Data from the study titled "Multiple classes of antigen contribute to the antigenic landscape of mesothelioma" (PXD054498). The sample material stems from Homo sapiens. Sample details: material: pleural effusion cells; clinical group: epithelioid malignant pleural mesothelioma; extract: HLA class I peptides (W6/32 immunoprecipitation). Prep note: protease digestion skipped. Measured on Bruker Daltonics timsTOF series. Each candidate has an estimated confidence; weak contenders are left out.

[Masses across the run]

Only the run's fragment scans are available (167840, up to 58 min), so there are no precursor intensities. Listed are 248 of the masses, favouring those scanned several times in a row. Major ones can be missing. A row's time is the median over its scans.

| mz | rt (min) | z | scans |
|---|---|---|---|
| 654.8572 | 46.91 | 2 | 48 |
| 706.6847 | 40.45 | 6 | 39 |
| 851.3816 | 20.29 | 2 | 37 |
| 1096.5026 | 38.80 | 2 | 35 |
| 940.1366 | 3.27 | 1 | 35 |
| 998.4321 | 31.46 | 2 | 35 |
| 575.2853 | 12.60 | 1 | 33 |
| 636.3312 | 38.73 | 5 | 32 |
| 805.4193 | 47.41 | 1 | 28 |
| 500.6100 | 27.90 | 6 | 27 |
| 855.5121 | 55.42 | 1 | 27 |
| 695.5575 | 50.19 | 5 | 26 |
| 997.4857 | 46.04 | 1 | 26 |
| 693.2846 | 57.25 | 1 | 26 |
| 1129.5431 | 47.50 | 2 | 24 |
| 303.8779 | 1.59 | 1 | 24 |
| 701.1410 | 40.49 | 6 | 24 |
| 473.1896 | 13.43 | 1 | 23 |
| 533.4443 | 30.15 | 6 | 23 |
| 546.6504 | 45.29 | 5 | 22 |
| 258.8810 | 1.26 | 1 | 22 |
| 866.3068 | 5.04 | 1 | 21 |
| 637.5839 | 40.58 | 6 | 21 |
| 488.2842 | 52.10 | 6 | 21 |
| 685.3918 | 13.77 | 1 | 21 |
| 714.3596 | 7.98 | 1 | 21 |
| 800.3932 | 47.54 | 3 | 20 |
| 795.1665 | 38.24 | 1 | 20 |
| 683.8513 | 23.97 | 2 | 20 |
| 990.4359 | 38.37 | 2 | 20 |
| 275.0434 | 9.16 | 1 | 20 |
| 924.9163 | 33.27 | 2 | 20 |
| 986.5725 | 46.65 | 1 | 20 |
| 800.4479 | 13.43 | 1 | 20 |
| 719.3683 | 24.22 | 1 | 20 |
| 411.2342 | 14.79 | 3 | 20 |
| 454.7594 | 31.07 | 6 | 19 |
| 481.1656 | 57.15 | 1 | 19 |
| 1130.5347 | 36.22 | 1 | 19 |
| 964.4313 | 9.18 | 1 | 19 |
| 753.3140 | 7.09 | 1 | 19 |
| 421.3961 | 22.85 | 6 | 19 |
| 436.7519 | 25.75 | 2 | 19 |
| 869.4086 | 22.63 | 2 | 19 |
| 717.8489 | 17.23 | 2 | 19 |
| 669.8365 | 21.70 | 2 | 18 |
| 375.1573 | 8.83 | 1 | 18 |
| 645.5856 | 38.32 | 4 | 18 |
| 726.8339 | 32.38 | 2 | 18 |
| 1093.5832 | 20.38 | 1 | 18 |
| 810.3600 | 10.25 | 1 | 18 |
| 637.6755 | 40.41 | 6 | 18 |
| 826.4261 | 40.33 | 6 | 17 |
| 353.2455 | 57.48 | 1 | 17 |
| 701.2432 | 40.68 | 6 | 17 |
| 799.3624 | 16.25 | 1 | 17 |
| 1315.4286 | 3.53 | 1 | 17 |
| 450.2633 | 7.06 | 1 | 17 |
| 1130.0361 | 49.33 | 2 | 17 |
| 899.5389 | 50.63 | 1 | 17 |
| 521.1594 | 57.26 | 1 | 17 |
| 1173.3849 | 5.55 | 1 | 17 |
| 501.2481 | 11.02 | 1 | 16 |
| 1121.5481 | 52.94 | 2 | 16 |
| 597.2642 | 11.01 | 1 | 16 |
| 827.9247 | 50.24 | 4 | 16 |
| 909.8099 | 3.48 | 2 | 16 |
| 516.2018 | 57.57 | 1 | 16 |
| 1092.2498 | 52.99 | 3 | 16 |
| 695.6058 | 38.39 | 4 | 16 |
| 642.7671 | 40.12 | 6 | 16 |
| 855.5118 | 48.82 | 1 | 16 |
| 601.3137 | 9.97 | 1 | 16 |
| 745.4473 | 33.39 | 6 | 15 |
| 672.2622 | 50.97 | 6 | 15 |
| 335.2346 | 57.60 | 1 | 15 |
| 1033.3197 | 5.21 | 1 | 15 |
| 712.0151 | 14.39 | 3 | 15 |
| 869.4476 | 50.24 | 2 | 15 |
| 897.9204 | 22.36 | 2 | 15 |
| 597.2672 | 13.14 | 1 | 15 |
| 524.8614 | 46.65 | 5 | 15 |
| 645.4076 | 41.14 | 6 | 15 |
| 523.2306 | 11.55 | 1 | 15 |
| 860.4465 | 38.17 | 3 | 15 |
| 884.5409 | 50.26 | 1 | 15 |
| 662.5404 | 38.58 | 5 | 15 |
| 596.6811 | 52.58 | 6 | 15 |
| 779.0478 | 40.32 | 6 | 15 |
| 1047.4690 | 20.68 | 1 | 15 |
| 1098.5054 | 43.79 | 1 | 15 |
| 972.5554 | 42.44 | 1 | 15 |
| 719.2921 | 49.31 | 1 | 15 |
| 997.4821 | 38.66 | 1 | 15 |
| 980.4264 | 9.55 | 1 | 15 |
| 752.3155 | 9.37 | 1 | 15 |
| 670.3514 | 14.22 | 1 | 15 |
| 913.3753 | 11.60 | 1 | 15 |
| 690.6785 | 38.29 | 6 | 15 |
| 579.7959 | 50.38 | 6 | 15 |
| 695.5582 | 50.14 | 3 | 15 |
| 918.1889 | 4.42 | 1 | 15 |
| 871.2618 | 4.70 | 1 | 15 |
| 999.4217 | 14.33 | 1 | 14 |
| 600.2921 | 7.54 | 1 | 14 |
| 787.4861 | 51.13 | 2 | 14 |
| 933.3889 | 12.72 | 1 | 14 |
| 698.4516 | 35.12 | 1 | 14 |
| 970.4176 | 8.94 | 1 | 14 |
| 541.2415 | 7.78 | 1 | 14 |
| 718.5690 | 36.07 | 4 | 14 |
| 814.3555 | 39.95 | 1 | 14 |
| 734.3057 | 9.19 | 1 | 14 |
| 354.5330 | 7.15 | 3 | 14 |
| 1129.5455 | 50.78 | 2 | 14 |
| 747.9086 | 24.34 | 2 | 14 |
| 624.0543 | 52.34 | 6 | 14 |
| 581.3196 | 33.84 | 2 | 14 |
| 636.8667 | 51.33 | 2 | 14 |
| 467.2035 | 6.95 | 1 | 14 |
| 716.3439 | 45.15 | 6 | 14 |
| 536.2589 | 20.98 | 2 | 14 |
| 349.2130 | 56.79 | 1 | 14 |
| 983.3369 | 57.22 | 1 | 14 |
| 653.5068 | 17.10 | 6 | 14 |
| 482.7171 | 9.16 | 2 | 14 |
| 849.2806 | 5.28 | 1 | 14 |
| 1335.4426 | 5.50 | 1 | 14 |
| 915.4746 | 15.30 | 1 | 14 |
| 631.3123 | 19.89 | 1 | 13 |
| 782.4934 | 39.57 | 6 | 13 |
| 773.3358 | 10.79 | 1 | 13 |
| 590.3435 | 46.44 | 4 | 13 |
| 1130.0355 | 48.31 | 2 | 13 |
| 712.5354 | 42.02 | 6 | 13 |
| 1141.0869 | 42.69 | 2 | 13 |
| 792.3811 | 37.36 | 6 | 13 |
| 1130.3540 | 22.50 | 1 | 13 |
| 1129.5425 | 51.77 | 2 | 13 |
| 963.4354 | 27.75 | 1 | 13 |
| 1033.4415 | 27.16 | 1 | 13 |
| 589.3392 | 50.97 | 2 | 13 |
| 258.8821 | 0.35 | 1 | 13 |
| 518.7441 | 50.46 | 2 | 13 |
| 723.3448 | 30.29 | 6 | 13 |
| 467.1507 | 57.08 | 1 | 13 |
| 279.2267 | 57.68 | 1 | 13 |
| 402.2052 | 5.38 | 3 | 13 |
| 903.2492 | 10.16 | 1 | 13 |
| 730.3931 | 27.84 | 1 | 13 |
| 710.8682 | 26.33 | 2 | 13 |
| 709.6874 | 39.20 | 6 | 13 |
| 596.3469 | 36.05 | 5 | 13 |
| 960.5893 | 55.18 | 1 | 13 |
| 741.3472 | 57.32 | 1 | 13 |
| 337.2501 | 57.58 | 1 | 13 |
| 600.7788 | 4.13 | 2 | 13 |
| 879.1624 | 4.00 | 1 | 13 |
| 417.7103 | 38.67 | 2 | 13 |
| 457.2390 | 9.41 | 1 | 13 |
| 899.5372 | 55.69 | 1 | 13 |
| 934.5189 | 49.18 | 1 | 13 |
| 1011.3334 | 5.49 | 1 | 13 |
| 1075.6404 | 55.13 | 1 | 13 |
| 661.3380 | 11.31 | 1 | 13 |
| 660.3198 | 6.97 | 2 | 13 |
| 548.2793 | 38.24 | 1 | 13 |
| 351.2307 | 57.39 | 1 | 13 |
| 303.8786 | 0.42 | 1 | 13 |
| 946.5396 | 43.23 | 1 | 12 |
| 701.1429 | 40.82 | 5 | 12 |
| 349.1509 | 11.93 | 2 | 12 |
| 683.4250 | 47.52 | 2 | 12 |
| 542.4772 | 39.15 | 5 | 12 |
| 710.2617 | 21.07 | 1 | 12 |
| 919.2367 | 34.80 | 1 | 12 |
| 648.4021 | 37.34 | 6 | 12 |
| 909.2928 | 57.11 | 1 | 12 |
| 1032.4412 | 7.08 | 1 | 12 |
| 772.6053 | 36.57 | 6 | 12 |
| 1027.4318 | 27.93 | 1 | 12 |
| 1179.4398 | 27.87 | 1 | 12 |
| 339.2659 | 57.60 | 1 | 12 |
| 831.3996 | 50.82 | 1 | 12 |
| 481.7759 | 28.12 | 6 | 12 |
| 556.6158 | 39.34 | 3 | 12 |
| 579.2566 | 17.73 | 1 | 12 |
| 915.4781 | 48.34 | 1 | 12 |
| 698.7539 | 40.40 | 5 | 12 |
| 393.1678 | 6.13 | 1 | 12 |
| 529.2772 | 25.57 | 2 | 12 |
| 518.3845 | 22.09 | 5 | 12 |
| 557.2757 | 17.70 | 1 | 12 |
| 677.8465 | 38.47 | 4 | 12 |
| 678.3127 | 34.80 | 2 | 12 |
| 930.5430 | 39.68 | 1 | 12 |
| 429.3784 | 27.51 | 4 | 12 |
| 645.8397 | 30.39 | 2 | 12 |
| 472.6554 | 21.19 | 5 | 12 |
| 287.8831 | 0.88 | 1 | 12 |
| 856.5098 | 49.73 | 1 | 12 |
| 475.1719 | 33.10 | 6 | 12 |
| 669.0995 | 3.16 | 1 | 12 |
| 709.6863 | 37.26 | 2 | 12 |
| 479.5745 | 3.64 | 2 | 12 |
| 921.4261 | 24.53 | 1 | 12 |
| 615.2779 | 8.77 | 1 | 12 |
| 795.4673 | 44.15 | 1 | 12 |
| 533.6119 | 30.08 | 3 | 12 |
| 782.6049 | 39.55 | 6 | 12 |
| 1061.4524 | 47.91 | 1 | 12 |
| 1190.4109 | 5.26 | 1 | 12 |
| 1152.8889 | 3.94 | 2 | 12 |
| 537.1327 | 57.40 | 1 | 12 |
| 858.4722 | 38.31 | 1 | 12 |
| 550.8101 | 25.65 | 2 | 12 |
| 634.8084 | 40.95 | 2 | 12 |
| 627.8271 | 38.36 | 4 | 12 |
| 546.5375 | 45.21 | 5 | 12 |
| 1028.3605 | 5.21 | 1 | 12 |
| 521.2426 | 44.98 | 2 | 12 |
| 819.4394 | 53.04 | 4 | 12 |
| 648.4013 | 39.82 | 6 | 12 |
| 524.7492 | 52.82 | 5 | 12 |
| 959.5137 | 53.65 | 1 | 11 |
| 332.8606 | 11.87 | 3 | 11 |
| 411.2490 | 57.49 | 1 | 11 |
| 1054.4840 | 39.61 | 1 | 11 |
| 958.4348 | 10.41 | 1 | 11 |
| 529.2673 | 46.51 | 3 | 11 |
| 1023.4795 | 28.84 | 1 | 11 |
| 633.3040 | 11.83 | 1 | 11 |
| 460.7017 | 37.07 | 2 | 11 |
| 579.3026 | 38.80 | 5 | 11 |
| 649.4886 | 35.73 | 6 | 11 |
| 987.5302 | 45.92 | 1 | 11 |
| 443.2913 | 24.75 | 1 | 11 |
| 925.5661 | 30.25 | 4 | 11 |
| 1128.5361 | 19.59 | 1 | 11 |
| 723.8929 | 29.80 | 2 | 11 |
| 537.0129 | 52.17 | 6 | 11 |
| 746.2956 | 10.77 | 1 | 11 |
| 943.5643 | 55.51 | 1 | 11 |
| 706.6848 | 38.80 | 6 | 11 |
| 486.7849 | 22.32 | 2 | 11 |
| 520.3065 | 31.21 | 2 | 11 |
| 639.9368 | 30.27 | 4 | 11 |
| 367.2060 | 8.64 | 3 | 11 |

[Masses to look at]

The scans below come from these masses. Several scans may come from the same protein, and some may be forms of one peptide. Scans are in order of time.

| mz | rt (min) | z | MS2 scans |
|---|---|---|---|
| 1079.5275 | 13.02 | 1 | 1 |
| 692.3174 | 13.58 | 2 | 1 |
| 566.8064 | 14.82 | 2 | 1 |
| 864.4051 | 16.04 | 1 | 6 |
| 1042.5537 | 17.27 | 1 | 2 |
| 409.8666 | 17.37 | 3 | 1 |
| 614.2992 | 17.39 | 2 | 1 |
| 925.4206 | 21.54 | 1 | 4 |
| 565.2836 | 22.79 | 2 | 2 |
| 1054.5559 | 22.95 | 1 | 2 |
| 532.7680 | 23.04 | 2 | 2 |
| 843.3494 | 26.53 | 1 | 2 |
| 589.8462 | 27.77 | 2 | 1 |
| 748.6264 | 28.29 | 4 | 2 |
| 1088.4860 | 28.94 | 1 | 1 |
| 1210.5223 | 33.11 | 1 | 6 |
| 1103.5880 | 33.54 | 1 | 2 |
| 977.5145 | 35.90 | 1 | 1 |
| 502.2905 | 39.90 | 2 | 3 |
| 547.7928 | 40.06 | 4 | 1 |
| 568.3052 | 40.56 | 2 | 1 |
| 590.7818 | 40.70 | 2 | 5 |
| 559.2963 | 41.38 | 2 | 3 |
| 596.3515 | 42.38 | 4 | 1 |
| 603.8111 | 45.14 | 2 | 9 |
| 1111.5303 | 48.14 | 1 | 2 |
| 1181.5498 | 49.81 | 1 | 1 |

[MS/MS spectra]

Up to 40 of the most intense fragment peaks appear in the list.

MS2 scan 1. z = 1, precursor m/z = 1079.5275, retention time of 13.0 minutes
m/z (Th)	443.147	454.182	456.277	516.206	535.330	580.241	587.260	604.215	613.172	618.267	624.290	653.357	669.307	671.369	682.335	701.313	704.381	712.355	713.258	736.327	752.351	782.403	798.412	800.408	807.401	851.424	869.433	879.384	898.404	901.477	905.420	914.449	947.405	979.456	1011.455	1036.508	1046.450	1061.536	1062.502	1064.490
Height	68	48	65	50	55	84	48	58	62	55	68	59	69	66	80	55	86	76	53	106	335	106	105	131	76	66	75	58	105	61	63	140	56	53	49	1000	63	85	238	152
Assignments:
ion	m/z
y6	752.35
y7 +V	851.42
b4	456.28
b6 +NT	671.37
b7 +E	800.41
b8 +N	914.45
b6-H2O	653.36
b7-H2O	782.40
prec-NH3	1062.50
Likeliest peptide: EVVKNTENF, 0.99
Source protein: Dystonin (DST, Q03001)

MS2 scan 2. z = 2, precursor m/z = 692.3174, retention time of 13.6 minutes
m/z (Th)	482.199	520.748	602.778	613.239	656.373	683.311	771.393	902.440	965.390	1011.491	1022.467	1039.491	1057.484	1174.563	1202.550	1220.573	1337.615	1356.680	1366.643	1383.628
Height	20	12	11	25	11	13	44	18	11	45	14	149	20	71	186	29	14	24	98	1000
Assignments:
ion	m/z
y3 +HYY	482.20
y4 +M	613.24
b5	656.37
b6 +D	771.39
b7 +M	902.44
b8 +H	1039.49
b9 +Y	1202.55
b8-NH3	1022.47
a8	1011.49
a9	1174.56
prec-H2O 2+	683.31
prec	1383.63
Likeliest peptide: RELEKDMHYY, 0.99
Source protein: Ras-related GTP-binding protein A (RRAGA, Q7L523) (or a close relative)

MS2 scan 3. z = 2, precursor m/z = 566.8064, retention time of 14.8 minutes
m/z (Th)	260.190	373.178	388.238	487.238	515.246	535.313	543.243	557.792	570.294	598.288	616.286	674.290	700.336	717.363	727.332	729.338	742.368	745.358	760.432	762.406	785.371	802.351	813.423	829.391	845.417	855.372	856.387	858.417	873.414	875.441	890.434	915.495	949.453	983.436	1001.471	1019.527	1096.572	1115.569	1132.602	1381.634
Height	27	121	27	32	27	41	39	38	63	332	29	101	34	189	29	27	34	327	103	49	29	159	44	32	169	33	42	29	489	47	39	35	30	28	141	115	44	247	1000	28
Assignments:
ion	m/z
y2 +KL	260.19
y3 +Q	388.24
y4 +F	535.31
y6 +PQ	760.43
y7 +D	875.44
b3 +TRD	373.18
b5 +PQ	598.29
b6 +F	745.36
b7 +Q	873.41
b8 +K	1001.47
y7-NH3	858.42
b6-H2O	727.33
b7-H2O	855.37
b7-NH3	856.39
a5	570.29
a6	717.36
a7	845.42
prec-H2O 2+	557.79
prec	1132.60
Likeliest peptide: TRDPQFQKL, 0.99
Source protein: Glucose-6-phosphate isomerase (GPI, P06744)

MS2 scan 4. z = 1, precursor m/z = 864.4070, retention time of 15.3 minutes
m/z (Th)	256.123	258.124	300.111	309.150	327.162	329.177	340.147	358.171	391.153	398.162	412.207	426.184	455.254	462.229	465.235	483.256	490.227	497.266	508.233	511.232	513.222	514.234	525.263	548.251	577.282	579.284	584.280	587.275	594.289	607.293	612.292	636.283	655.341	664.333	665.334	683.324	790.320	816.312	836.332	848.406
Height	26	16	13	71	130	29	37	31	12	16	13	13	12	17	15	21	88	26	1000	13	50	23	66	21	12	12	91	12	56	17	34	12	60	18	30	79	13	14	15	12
Assignments:
ion	m/z
y3 +SAY	340.15
y5 +PA	508.23
y6 +V	607.29
y7 +G	664.33
b6	525.26
b7 +S	612.29
b8 +A	683.32
y5-H2O	490.23
b7-H2O	594.29
b8-H2O	665.33
a6	497.27
a8	655.34
int PAS	256.12
int PASA	327.16
Likeliest peptide: AEGVPASAY, 0.99
Source protein: Spermatogenesis-associated protein 2-like protein (SPATA2L, Q8IUW3)

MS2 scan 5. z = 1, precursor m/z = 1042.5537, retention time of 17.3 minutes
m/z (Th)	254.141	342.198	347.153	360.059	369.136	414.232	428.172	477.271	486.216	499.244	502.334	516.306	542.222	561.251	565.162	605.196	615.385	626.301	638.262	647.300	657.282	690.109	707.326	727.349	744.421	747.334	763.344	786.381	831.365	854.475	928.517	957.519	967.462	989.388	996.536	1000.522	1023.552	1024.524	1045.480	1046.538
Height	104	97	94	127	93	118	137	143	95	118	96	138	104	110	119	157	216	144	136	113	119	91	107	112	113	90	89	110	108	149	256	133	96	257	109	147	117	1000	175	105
Assignments:
ion	m/z
y4	516.31
y5 +V	615.39
y6 +E	744.42
y8 +PS	928.52
b4	428.17
b6-H2O	638.26
prec-H2O	1024.52
int EVL	342.20
Likeliest peptide: NPSEVEVLR, 0.99
Source protein: Retinoic acid receptor RXR-beta (RXRB, P28702)

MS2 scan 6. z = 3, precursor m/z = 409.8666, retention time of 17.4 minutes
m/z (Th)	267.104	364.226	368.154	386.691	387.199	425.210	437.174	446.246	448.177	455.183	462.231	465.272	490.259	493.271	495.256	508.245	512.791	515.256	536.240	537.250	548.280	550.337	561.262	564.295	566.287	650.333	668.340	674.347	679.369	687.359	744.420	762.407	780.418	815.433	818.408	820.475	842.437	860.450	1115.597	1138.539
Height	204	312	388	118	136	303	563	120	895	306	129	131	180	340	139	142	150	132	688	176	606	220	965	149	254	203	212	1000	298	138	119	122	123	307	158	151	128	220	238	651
Assignments:
ion	m/z
y3 +HEY	448.18
y4 +I	561.26
y5 +L	674.35
y7 +SV	860.45
b3 +TEH	368.15
b4 +S	455.18
b7 +VLI	780.42
y7-H2O	842.44
y8-H2O 2+	490.26
b4-H2O	437.17
b5-H2O	536.24
b7-H2O	762.41
int EH	267.10
int LIH	364.23
int LIHE	493.27
b5-H2O 13C	537.25
Likeliest peptide: TEHSVLIHEY, 0.99
Source protein: Eukaryotic translation initiation factor 3 subunit F (EIF3F, O00303)

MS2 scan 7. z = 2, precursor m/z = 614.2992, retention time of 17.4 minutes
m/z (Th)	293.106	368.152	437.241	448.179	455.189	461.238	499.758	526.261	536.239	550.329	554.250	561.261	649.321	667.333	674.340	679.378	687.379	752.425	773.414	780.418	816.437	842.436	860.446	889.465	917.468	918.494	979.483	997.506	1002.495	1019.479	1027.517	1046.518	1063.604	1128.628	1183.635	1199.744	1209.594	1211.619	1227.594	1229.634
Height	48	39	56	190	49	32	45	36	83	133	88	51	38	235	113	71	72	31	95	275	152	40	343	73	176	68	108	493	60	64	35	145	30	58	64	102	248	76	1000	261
The same neutral mass as scan 6, at another charge and at about the same time. The peaks in common include that scan's b3, b4, b7, y3, y4, y5 and y7.
Assignments:
ion	m/z
y3 +HEY	448.18
y4 +I	561.26
y5 +L	674.34
y6 +V	773.41
y7 +S	860.45
y8 +H	997.51
b3 +TEH	368.15
b4 +S	455.19
b5 +V	554.25
b6 +L	667.33
b7 +I	780.42
b8 +H	917.47
b9 +E	1046.52
y2-H2O	293.11
y7-H2O	842.44
y8-H2O	979.48
b5-H2O	536.24
b6-H2O	649.32
a5	526.26
a7	752.43
prec	1227.59
int HSVL	437.24
Likeliest peptide: TEHSVLIHEY, 0.99
Source protein: Eukaryotic translation initiation factor 3 subunit F (EIF3F, O00303)

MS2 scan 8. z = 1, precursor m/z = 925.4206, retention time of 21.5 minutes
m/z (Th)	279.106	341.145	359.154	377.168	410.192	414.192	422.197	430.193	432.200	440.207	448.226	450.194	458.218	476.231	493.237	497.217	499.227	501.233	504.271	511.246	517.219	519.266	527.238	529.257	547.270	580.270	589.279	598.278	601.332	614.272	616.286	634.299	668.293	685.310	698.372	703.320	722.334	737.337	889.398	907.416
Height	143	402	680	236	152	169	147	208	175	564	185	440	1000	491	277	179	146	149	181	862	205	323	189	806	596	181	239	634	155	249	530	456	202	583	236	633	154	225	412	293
Assignments:
ion	m/z
y4	450.19
y7 +TSV	737.34
b4	377.17
b5 +V	476.23
b6 +A	547.27
b7 +S	634.30
b4-H2O	359.15
b5-H2O	458.22
b6-H2O	529.26
b7-H2O	616.29
b8-H2O	703.32
a6	519.27
prec-H2O	907.42
Likeliest peptide: STTSVASSW, 0.99
Source protein: Tubulin monoglutamylase TTLL4 (TTLL4, Q14679)

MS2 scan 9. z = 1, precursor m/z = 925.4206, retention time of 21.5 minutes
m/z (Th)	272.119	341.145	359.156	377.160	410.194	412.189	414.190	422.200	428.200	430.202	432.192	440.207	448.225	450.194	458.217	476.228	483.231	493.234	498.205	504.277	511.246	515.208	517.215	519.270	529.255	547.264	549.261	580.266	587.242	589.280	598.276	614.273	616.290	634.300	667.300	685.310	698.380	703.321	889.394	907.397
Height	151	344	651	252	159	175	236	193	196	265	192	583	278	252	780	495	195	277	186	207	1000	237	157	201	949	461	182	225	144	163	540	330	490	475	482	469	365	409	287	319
The same precursor as scan 8 and at about the same time. Recurring here: scan 8's b4, b5, b6, b7 and y4.
Assignments:
ion	m/z
y4	450.19
y5 +V	549.26
b4	377.16
b5 +V	476.23
b6 +A	547.26
b7 +S	634.30
b4-H2O	359.16
b5-H2O	458.22
b6-H2O	529.26
b7-H2O	616.29
b8-H2O	703.32
a6	519.27
prec-H2O	907.40
Likeliest peptide: STTSVASSW, 0.99
Source protein: Tubulin monoglutamylase TTLL4 (TTLL4, Q14679)

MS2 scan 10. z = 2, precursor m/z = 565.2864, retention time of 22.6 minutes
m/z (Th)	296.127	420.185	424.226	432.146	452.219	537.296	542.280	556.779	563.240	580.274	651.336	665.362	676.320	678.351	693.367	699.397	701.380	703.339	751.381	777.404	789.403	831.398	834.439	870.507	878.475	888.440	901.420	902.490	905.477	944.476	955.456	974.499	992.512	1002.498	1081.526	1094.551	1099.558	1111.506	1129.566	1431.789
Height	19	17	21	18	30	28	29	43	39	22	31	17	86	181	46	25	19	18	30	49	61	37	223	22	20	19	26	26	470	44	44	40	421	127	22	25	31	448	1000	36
Assignments:
ion	m/z
y6	678.35
y7 +V	777.40
y8 +G	834.44
y9 +A	905.48
y10 +S	992.51
b3 +HSA	296.13
b5 +GV	452.22
b7 +GA	580.27
b8 +I	693.37
b10 +FD	955.46
y3-NH3	420.19
y9-NH3	888.44
y10-H2O	974.50
a5	424.23
a8	665.36
prec-NH3 2+	556.78
prec	1129.57
Likeliest peptide: HSAGVGAIFDR, 0.99
Source protein: Retinoic acid receptor RXR-beta (RXRB, P28702) (or a close relative)

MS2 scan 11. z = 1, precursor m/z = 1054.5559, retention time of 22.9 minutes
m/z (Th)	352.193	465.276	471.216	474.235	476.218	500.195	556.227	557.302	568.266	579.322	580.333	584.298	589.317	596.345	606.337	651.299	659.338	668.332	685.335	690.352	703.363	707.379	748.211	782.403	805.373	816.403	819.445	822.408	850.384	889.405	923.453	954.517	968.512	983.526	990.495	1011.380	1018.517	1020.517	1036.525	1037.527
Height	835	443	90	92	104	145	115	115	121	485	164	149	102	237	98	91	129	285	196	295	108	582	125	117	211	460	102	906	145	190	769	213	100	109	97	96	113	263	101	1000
Assignments:
ion	m/z
y4	476.22
y6 +LN	703.36
b3 +THL	352.19
b4 +L	465.28
b5 +N	579.32
b6 +Q	707.38
b7 +D	822.41
b8 +T	923.45
y6-H2O	685.34
b6-NH3	690.35
b7-NH3	805.37
prec-H2O	1036.53
prec-NH3	1037.53
int LNQD	471.22
b5 13C	580.33
Likeliest peptide: THLLNQDTL, 0.99
Source protein: Kelch-like protein 7 (KLHL7, Q8IXQ5)

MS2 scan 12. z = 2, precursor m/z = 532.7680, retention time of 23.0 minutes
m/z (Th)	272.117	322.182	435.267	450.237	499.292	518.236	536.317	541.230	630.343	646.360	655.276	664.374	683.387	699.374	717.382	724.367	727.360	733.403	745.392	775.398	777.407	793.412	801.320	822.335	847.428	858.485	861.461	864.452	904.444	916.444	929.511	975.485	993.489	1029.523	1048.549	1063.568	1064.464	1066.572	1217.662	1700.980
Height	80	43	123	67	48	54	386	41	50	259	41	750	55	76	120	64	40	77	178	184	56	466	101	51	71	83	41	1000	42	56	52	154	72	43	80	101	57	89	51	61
Assignments:
ion	m/z
y2 +RF	322.18
y3 +L	435.27
y4 +T	536.32
y5 +Q	664.37
y6 +E	793.41
y7 +A	864.45
y8 +E	993.49
b3 +AEA	272.12
b8 2+	450.24
y5-H2O	646.36
y6-H2O	775.40
y7-NH3	847.43
y8-H2O	975.49
int QTLR	499.29
Likeliest peptide: AEAEQTLRF, 0.99
Source protein: Dystonin (DST, Q03001)

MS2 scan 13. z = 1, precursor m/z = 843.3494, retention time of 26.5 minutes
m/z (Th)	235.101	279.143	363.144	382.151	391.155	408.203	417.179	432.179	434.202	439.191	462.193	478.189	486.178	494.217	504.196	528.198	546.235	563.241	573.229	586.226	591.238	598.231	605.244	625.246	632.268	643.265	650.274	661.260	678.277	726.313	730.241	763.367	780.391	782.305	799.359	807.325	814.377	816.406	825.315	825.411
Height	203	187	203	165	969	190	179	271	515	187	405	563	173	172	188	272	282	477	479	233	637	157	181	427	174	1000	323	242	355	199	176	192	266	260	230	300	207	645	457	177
Assignments:
ion	m/z
y3 +ESF	382.15
y4 +G	439.19
y6 +FG	643.27
b5	462.19
b6 +E	591.24
b7 +S	678.28
y2-H2O	235.10
y5-H2O	478.19
y6-H2O	625.25
b6-H2O	573.23
a5	434.20
a6	563.24
a7	650.27
prec-H2O	825.32
int EFGG	391.16
Likeliest peptide: AEFGGESF, 0.85 or IM[+15.9949]GSGESF, 0.10
More than one peptide fits the precursor and some of the fragments.
Source protein: Tectonic-3 (TCTN3, Q6NUS6)

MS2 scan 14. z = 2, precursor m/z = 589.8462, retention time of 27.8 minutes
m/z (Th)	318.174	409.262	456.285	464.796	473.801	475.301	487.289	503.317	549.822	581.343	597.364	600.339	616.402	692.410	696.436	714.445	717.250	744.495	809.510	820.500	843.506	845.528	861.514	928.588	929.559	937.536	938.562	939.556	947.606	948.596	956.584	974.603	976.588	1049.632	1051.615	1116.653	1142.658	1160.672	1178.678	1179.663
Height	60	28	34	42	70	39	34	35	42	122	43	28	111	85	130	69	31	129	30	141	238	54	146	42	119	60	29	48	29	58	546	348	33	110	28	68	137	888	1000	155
Assignments:
ion	m/z
y2 +LW	318.17
y5 +KVF	692.41
y6 +K	820.50
y7 +K	948.60
y8 +T	1049.63
b4	487.29
b6 +KV	714.45
b7 +F	861.51
b8 +L	974.60
b5-H2O	597.36
b6-H2O	696.44
b7-H2O	843.51
b8-H2O	956.58
prec-NH3 2+	581.34
prec	1178.68
prec 13C	1179.66
Likeliest peptide: ETKKKVFLW, 0.99
Source protein: Shieldin complex subunit 2 (SHLD2, Q86V20)

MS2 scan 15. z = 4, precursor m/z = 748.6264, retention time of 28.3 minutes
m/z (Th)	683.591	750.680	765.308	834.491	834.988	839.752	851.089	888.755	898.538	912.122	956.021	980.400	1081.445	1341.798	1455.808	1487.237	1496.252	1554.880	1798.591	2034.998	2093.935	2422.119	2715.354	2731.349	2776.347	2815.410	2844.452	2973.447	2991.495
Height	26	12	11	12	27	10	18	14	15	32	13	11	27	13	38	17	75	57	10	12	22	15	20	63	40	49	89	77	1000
Assignments: -
Likeliest peptide: unassigned

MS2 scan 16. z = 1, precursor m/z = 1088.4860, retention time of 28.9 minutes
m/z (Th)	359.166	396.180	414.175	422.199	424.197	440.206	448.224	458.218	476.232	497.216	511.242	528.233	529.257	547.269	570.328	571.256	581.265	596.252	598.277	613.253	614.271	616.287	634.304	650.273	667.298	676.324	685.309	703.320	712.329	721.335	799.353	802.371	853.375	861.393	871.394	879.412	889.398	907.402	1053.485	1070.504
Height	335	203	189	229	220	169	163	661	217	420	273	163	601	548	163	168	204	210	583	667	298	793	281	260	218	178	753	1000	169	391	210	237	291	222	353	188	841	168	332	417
Against scan 8, this peptide measures about 163.07 Da heavier. Shared peaks include scan 8's b5, b6 and b7. Moved by the same mass: that scan's y4 to 613.25 (y5 here).
Assignments:
ion	m/z
y5	613.25
y6 +V	712.33
y7 +S	799.35
b5	476.23
b6 +A	547.27
b7 +S	634.30
b8 +S	721.34
b9 +W	907.40
b5-H2O	458.22
b6-H2O	529.26
b7-H2O	616.29
b8-H2O	703.32
b9-H2O	889.40
a9	879.41
prec-H2O	1070.50
Likeliest peptide: STTSVASSWY, 0.99
Source protein: Tubulin monoglutamylase TTLL4 (TTLL4, Q14679)

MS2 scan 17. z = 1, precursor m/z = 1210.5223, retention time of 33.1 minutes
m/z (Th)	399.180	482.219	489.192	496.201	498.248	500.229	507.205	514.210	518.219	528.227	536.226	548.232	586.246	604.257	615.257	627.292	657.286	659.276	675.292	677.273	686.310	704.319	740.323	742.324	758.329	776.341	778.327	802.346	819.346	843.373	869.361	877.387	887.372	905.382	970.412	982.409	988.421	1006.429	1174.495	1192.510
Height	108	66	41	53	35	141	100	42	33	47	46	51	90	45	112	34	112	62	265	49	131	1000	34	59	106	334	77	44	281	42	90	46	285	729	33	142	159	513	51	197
Assignments:
ion	m/z
y4	536.23
y6 +PA	704.32
y7 +D	819.35
y8 +Y	982.41
b4	507.21
b5 +P	604.26
b6 +A	675.29
b7 +T	776.34
b8 +E	905.38
b9 +T	1006.43
y4-H2O	518.22
y6-H2O	686.31
b5-H2O	586.25
b6-H2O	657.29
b7-H2O	758.33
b8-H2O	887.37
b9-H2O	988.42
a8	877.39
prec-H2O	1192.51
int PATE	399.18
int PATET	500.23
Likeliest peptide: EVYDPATETW, 0.99
Source protein: Kelch-like protein 7 (KLHL7, Q8IXQ5)

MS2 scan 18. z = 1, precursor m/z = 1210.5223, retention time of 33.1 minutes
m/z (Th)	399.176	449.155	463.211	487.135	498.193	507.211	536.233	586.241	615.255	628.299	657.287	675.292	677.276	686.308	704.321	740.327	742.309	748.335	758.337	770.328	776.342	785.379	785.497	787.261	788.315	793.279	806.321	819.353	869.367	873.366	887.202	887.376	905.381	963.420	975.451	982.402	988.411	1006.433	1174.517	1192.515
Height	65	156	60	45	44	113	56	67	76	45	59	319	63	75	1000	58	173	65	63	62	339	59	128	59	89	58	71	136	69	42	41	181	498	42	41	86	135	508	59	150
The same precursor as scan 17 and at about the same time. The peaks in common include that scan's b6, b7, b8, b9, y4, y6, y7 and y8.
Assignments:
ion	m/z
y4	536.23
y6 +PA	704.32
y7 +D	819.35
y8 +Y	982.40
b4	507.21
b6 +PA	675.29
b7 +T	776.34
b8 +E	905.38
b9 +T	1006.43
y6-H2O	686.31
b5-H2O	586.24
b6-H2O	657.29
b7-H2O	758.34
b8-H2O	887.38
b9-H2O	988.41
prec-H2O	1192.52
Likeliest peptide: EVYDPATETW, 0.99
Source protein: Kelch-like protein 7 (KLHL7, Q8IXQ5)

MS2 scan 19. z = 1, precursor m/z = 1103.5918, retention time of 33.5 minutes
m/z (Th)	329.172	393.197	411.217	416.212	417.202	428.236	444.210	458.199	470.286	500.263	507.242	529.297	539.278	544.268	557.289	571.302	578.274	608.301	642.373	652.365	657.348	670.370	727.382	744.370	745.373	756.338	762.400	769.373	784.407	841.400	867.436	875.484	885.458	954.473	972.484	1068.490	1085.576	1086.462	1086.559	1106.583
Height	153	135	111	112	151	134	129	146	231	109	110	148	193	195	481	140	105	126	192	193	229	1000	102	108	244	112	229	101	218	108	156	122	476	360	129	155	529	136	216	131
Assignments:
ion	m/z
y7	762.40
y8 +I	875.48
b5	557.29
b6 +I	670.37
b7 +N	784.41
b8 +T	885.46
b9 +S	972.48
y4-H2O	416.21
y5-H2O	529.30
y6-H2O	657.35
y7-H2O	744.37
y7-NH3	745.37
b5-H2O	539.28
b6-H2O	652.37
b8-H2O	867.44
b9-H2O	954.47
a6	642.37
prec-H2O	1085.58
prec-NH3	1086.56
Likeliest peptide: EVISQINTSL, 0.99
Source protein: Ribonuclease SLFN12 (SLFN12, Q8IYM2)

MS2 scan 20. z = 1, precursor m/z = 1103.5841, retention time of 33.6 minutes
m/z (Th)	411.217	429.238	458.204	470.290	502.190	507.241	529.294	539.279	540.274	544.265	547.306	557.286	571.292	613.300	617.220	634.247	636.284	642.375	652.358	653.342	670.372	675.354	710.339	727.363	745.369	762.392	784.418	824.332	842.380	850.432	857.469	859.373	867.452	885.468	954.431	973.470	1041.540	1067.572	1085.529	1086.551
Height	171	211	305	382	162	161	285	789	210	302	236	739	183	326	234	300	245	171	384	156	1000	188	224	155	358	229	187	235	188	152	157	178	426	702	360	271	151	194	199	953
Same precursor as scan 19 and at about the same time. Shared peaks include that scan's b5, b6, b7, b8 and y7.
Assignments:
ion	m/z
y5	547.31
y6 +Q	675.35
y7 +S	762.39
b4	429.24
b5 +Q	557.29
b6 +I	670.37
b7 +N	784.42
b8 +T	885.47
y5-H2O	529.29
y7-NH3	745.37
y8-H2O	857.47
b5-H2O	539.28
b5-NH3	540.27
b6-H2O	652.36
b6-NH3	653.34
b8-H2O	867.45
a6	642.38
prec-NH3	1086.55
Likeliest peptide: EVISQINTSL, 0.99
Source protein: Ribonuclease SLFN12 (SLFN12, Q8IYM2)

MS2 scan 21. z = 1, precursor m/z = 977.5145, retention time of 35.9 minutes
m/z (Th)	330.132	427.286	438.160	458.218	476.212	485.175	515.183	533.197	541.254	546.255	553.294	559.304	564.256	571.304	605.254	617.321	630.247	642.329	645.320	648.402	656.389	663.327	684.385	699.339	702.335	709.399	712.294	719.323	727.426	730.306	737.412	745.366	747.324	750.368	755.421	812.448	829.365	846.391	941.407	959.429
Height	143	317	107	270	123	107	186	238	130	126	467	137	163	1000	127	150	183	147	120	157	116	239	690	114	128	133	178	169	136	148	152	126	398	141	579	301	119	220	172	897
Assignments:
ion	m/z
y6	648.40
b3 +EEA	330.13
b4 +K	458.22
b5 +L	571.30
b6 +L	684.39
b7 +A	755.42
b8 +G	812.45
b5-H2O	553.29
b7-H2O	737.41
a6	656.39
a7	727.43
Likeliest peptide: EEAKLLAGF, 0.99
Source protein: Kelch-like protein 7 (KLHL7, Q8IXQ5)

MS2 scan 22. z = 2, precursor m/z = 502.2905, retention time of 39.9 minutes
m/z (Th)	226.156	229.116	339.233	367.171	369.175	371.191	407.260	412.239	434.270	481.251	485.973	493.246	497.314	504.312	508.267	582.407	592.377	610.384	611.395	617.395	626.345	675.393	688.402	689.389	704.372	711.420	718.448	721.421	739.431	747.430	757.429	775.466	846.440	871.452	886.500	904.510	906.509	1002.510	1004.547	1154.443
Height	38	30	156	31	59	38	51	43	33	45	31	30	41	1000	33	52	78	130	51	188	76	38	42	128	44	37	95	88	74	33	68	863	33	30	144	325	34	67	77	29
Assignments:
ion	m/z
y3 +KLF	407.26
y4 +P	504.31
y5 +I	617.40
y6 +T	718.45
y7 +G	775.47
y8 +E	904.51
b2 +VE	229.12
y8-H2O	886.50
b4-H2O	369.18
int PK	226.16
int IPK	339.23
Likeliest peptide: VEGTIPKLF, 0.99
Source protein: Ubiquitin carboxyl-terminal hydrolase 7 (USP7, Q93009)

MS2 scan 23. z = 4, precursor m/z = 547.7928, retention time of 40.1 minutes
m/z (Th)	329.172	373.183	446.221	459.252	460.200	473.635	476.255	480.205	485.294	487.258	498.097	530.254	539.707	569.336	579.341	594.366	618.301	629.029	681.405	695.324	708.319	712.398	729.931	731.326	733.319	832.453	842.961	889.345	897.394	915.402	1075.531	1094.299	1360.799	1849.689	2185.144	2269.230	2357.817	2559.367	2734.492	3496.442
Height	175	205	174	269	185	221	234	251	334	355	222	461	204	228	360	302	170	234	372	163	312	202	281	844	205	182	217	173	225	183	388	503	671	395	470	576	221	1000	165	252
Assignments:
ion	m/z
y4	476.26
y7 +DKL	832.45
y12	1360.80
b4	487.26
b6 +ED	731.33
b8 +PS	915.40
y4-NH3	459.25
y10-NH3 2+	579.34
y15-NH3 2+	842.96
b8-H2O	897.39
Likeliest peptide: PEFLEDPSVLTKDKLKSEL, 0.90
Source protein: Lamina-associated polypeptide 2, isoform alpha (TMPO, P42166)

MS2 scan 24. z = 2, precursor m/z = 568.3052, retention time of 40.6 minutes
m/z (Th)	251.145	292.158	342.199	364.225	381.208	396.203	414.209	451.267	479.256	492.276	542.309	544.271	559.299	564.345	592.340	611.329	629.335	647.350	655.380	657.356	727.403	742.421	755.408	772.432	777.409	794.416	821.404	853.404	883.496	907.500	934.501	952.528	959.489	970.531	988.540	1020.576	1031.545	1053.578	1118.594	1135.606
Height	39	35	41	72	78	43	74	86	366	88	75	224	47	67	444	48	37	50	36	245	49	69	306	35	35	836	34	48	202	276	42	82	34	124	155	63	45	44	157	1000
Assignments:
ion	m/z
y3 +KSF	381.21
y4 +Y	544.27
y5 +I	657.36
y6 +H	794.42
y7 +I	907.50
y8 +L	1020.58
b3 +DLI	342.20
b4 +H	479.26
b5 +I	592.34
b6 +Y	755.41
b7 +K	883.50
b8 +S	970.53
b8-H2O	952.53
a4	451.27
a5	564.35
a6	727.40
prec-H2O 2+	559.30
prec	1135.61
int IH	251.15
int YK	292.16
int LIH	364.23
int HIY	414.21
int IYKS	492.28
int HIYK	542.31
Likeliest peptide: DLIHIYKSF, 0.99
Source protein: Nuclear body protein SP140-like protein (SP140L, Q9H930)

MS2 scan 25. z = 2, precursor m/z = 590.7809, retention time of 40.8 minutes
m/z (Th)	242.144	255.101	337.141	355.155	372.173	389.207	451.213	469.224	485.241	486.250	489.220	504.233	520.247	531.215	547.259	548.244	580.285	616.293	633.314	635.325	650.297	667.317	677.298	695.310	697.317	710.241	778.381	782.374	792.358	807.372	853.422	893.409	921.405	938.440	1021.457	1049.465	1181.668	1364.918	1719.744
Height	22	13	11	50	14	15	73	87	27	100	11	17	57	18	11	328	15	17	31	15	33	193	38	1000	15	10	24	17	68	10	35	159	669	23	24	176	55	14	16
Assignments:
ion	m/z
y3 +EQL	389.21
y4 +P	486.25
y5 +F	633.31
b4	548.24
b5 +F	695.31
b6 +P	792.36
b7 +E	921.41
b8 +Q	1049.47
y2-H2O	242.14
y3-NH3	372.17
y4-NH3	469.22
y5-NH3	616.29
b2-NH3	255.10
b4-NH3	531.22
b5-H2O	677.30
a4	520.25
a5	667.32
a7	893.41
a8	1021.46
int PEQ	355.16
int RFEF	580.29
Likeliest peptide: DRFEFPEQL, 0.99
Source protein: Ubiquitin carboxyl-terminal hydrolase 7 (USP7, Q93009)

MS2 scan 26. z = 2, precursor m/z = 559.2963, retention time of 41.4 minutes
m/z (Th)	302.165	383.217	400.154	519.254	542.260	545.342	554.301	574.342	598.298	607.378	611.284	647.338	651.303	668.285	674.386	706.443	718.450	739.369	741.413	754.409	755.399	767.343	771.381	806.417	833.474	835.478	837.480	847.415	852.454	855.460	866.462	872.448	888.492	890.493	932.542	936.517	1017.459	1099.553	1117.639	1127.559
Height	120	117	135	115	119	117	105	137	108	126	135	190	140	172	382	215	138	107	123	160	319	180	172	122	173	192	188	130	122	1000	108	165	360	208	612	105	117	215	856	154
Assignments:
ion	m/z
y4	554.30
y6 +SL	754.41
y7 +T	855.46
b8	936.52
y7-H2O	837.48
Likeliest peptide: YVTSLLKMY, 0.99
Source protein: Tubulin monoglutamylase TTLL4 (TTLL4, Q14679)

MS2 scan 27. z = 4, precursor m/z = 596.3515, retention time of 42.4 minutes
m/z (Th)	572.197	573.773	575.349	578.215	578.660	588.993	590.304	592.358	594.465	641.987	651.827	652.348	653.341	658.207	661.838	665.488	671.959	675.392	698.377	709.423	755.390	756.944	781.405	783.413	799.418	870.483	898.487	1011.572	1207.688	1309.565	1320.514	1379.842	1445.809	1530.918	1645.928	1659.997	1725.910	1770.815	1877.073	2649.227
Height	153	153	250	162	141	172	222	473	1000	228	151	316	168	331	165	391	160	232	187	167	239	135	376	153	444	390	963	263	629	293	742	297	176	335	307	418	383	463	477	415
Assignments: -
Likeliest peptide: unidentified

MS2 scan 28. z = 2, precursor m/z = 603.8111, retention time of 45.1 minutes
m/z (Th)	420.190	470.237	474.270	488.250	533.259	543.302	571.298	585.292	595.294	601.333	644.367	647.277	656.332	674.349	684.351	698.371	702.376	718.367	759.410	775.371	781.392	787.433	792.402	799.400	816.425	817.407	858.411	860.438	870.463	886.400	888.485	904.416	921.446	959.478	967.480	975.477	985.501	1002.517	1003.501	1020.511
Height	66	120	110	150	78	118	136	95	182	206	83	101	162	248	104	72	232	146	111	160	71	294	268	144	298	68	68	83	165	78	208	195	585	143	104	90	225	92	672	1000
Assignments:
ion	m/z
y3 +TNW	420.19
y4 +L	533.26
y6 +KM	792.40
y7 +E	921.45
y8 +V	1020.51
b5	543.30
b6 +M	674.35
b7 +L	787.43
b8 +T	888.49
b9 +N	1002.52
y5-NH3	647.28
y6-NH3	775.37
y7-NH3	904.42
y8-NH3	1003.50
b6-H2O	656.33
b8-H2O	870.46
b9-NH3	985.50
prec-NH3 2+	595.29
int KMLT	474.27
int VEKM	488.25
Likeliest peptide: SVVEKMLTNW, 0.99
Source protein: Plexin-D1 (PLXND1, Q9Y4D7)

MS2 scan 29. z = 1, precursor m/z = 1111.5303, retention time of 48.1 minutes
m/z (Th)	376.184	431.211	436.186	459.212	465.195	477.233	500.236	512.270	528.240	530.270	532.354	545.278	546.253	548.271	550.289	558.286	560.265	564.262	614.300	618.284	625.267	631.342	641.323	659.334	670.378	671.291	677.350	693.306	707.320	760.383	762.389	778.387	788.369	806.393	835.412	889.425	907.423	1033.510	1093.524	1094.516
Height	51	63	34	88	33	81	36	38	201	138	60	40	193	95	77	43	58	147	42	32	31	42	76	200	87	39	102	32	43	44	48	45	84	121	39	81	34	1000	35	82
Assignments:
ion	m/z
y4	548.27
y7 +VTS	835.41
b3 +EFV	376.18
b4 +T	477.23
b5 +S	564.26
b6 +I	677.35
b7 +E	806.39
b8 +T	907.42
y4-H2O	530.27
b4-H2O	459.21
b5-H2O	546.25
b6-H2O	659.33
b7-H2O	788.37
b8-H2O	889.43
a7	778.39
prec-H2O	1093.52
prec-NH3	1094.52
int TSIE	431.21
Likeliest peptide: EFVTSIETW, 0.99
Source protein: (Lyso)-N-acylphosphatidylethanolamine lipase (ABHD4, Q8TB40)

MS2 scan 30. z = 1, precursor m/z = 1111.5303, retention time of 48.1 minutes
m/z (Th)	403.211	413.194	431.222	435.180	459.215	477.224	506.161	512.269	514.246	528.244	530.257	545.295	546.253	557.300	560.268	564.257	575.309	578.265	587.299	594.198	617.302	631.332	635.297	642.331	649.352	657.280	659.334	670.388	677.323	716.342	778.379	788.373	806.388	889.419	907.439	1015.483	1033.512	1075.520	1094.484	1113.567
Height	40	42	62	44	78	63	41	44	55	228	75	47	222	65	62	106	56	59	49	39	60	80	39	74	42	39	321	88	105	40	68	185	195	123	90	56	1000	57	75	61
Same precursor as scan 29 and at about the same time. Shared peaks include that scan's b4, b5, b7 and b8.
Assignments:
ion	m/z
y3 +ETW	435.18
y5 +SI	635.30
b4	477.22
b5 +S	564.26
b6 +I	677.32
b7 +E	806.39
b8 +T	907.44
y4-H2O	530.26
y5-H2O	617.30
b4-H2O	459.22
b5-H2O	546.25
b6-H2O	659.33
b7-H2O	788.37
b8-H2O	889.42
a6	649.35
a7	778.38
prec-NH3	1094.48
Likeliest peptide: EFVTSIETW, 0.99
Source protein: (Lyso)-N-acylphosphatidylethanolamine lipase (ABHD4, Q8TB40)

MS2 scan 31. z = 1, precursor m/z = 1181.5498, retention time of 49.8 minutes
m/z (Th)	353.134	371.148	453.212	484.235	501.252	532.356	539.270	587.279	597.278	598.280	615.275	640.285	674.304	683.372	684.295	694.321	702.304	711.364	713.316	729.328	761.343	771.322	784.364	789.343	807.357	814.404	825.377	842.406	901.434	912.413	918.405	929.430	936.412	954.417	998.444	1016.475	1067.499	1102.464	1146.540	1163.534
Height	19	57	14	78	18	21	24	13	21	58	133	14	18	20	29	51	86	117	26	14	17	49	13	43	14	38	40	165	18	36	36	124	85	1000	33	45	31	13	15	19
Assignments:
ion	m/z
y6	713.32
y9 +PGS	954.42
y10 +I	1067.50
b6	598.28
b7 +L	711.36
b8 +M	842.41
b9 +S	929.43
b10 +S	1016.48
y9-H2O	936.41
b8-NH3	825.38
b9-NH3	912.41
b10-H2O	998.44
a7	683.37
a8	814.40
a9	901.43
prec-H2O	1163.53
int PGSE	371.15
int PGSEL	484.24
int PGSELM	615.28
Likeliest peptide: NIPGSELMSSF, 0.99
Source protein: Lamina-associated polypeptide 2, isoform alpha (TMPO, P42166)

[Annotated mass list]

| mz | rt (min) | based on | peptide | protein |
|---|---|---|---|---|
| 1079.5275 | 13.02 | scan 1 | EVVKNTENF | DST |
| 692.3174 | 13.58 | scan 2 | RELEKDMHYY | RRAGA (or a close relative) |
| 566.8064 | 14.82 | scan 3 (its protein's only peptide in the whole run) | TRDPQFQKL | GPI (rests on one peptide) |
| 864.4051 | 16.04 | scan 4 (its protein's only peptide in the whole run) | AEGVPASAY | SPATA2L (rests on one peptide) |
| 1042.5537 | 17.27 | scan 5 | NPSEVEVLR | RXRB |
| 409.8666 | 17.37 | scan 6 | TEHSVLIHEY | EIF3F |
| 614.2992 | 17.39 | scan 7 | TEHSVLIHEY | EIF3F |
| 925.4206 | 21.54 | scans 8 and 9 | STTSVASSW | TTLL4 |
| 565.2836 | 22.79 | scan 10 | HSAGVGAIFDR | RXRB (or a close relative) |
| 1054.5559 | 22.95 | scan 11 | THLLNQDTL | KLHL7 |
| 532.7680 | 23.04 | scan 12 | AEAEQTLRF | DST |
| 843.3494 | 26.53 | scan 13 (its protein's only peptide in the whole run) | AEFGGESF | TCTN3 (rests on one peptide) |
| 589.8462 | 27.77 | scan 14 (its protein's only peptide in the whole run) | ETKKKVFLW | SHLD2 (rests on one peptide) |
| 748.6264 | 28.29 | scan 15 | no label | - |
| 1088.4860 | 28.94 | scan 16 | STTSVASSWY | TTLL4 |
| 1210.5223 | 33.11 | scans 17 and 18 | EVYDPATETW | KLHL7 |
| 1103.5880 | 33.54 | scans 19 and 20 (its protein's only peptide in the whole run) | EVISQINTSL | SLFN12 (rests on one peptide) |
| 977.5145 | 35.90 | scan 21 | EEAKLLAGF | KLHL7 |
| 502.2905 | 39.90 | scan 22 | VEGTIPKLF | USP7 |
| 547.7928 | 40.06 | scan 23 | PEFLEDPSVLTKDKLKSEL | TMPO |
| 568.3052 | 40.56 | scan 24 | DLIHIYKSF | SP140L |
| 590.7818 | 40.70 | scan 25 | DRFEFPEQL | USP7 |
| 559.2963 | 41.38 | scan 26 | YVTSLLKMY | TTLL4 |
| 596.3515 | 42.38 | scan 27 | no label | - |
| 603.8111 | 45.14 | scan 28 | SVVEKMLTNW | PLXND1 |
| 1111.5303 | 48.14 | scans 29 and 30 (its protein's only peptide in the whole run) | EFVTSIETW | ABHD4 (rests on one peptide) |
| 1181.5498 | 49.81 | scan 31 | NIPGSELMSSF | TMPO |

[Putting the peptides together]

- Scans 1 and 12: 2 peptides of Dystonin (DST, Q03001). These scans cover residues 3702-3710 and 6939-6947 of its 7570 residues.
- Scans 5 and 10: 2 peptides of Retinoic acid receptor RXR-beta (RXRB, P28702). These scans cover residues 409-419 and 456-464 of its 533 residues. 1 of the peptides could also come from a close relative.
- Scans 8, 9, 16 and 26: 3 peptides of Tubulin monoglutamylase TTLL4 (TTLL4, Q14679). These scans cover residues 296-305 and 871-879 of its 1199 residues.
- Scans 11, 17, 18 and 21: 3 peptides of Kelch-like protein 7 (KLHL7, Q8IXQ5). These scans cover residues 22-30, 191-199 and 452-461 of its 586 residues.
- Scans 22 and 25: 2 peptides of Ubiquitin carboxyl-terminal hydrolase 7 (USP7, Q93009). These scans cover residues 316-324 and 423-431 of its 1102 residues.
- Scans 23 and 31: 2 peptides of Lamina-associated polypeptide 2, isoform alpha (TMPO, P42166). These scans cover residues 2-20 and 450-460 of its 694 residues.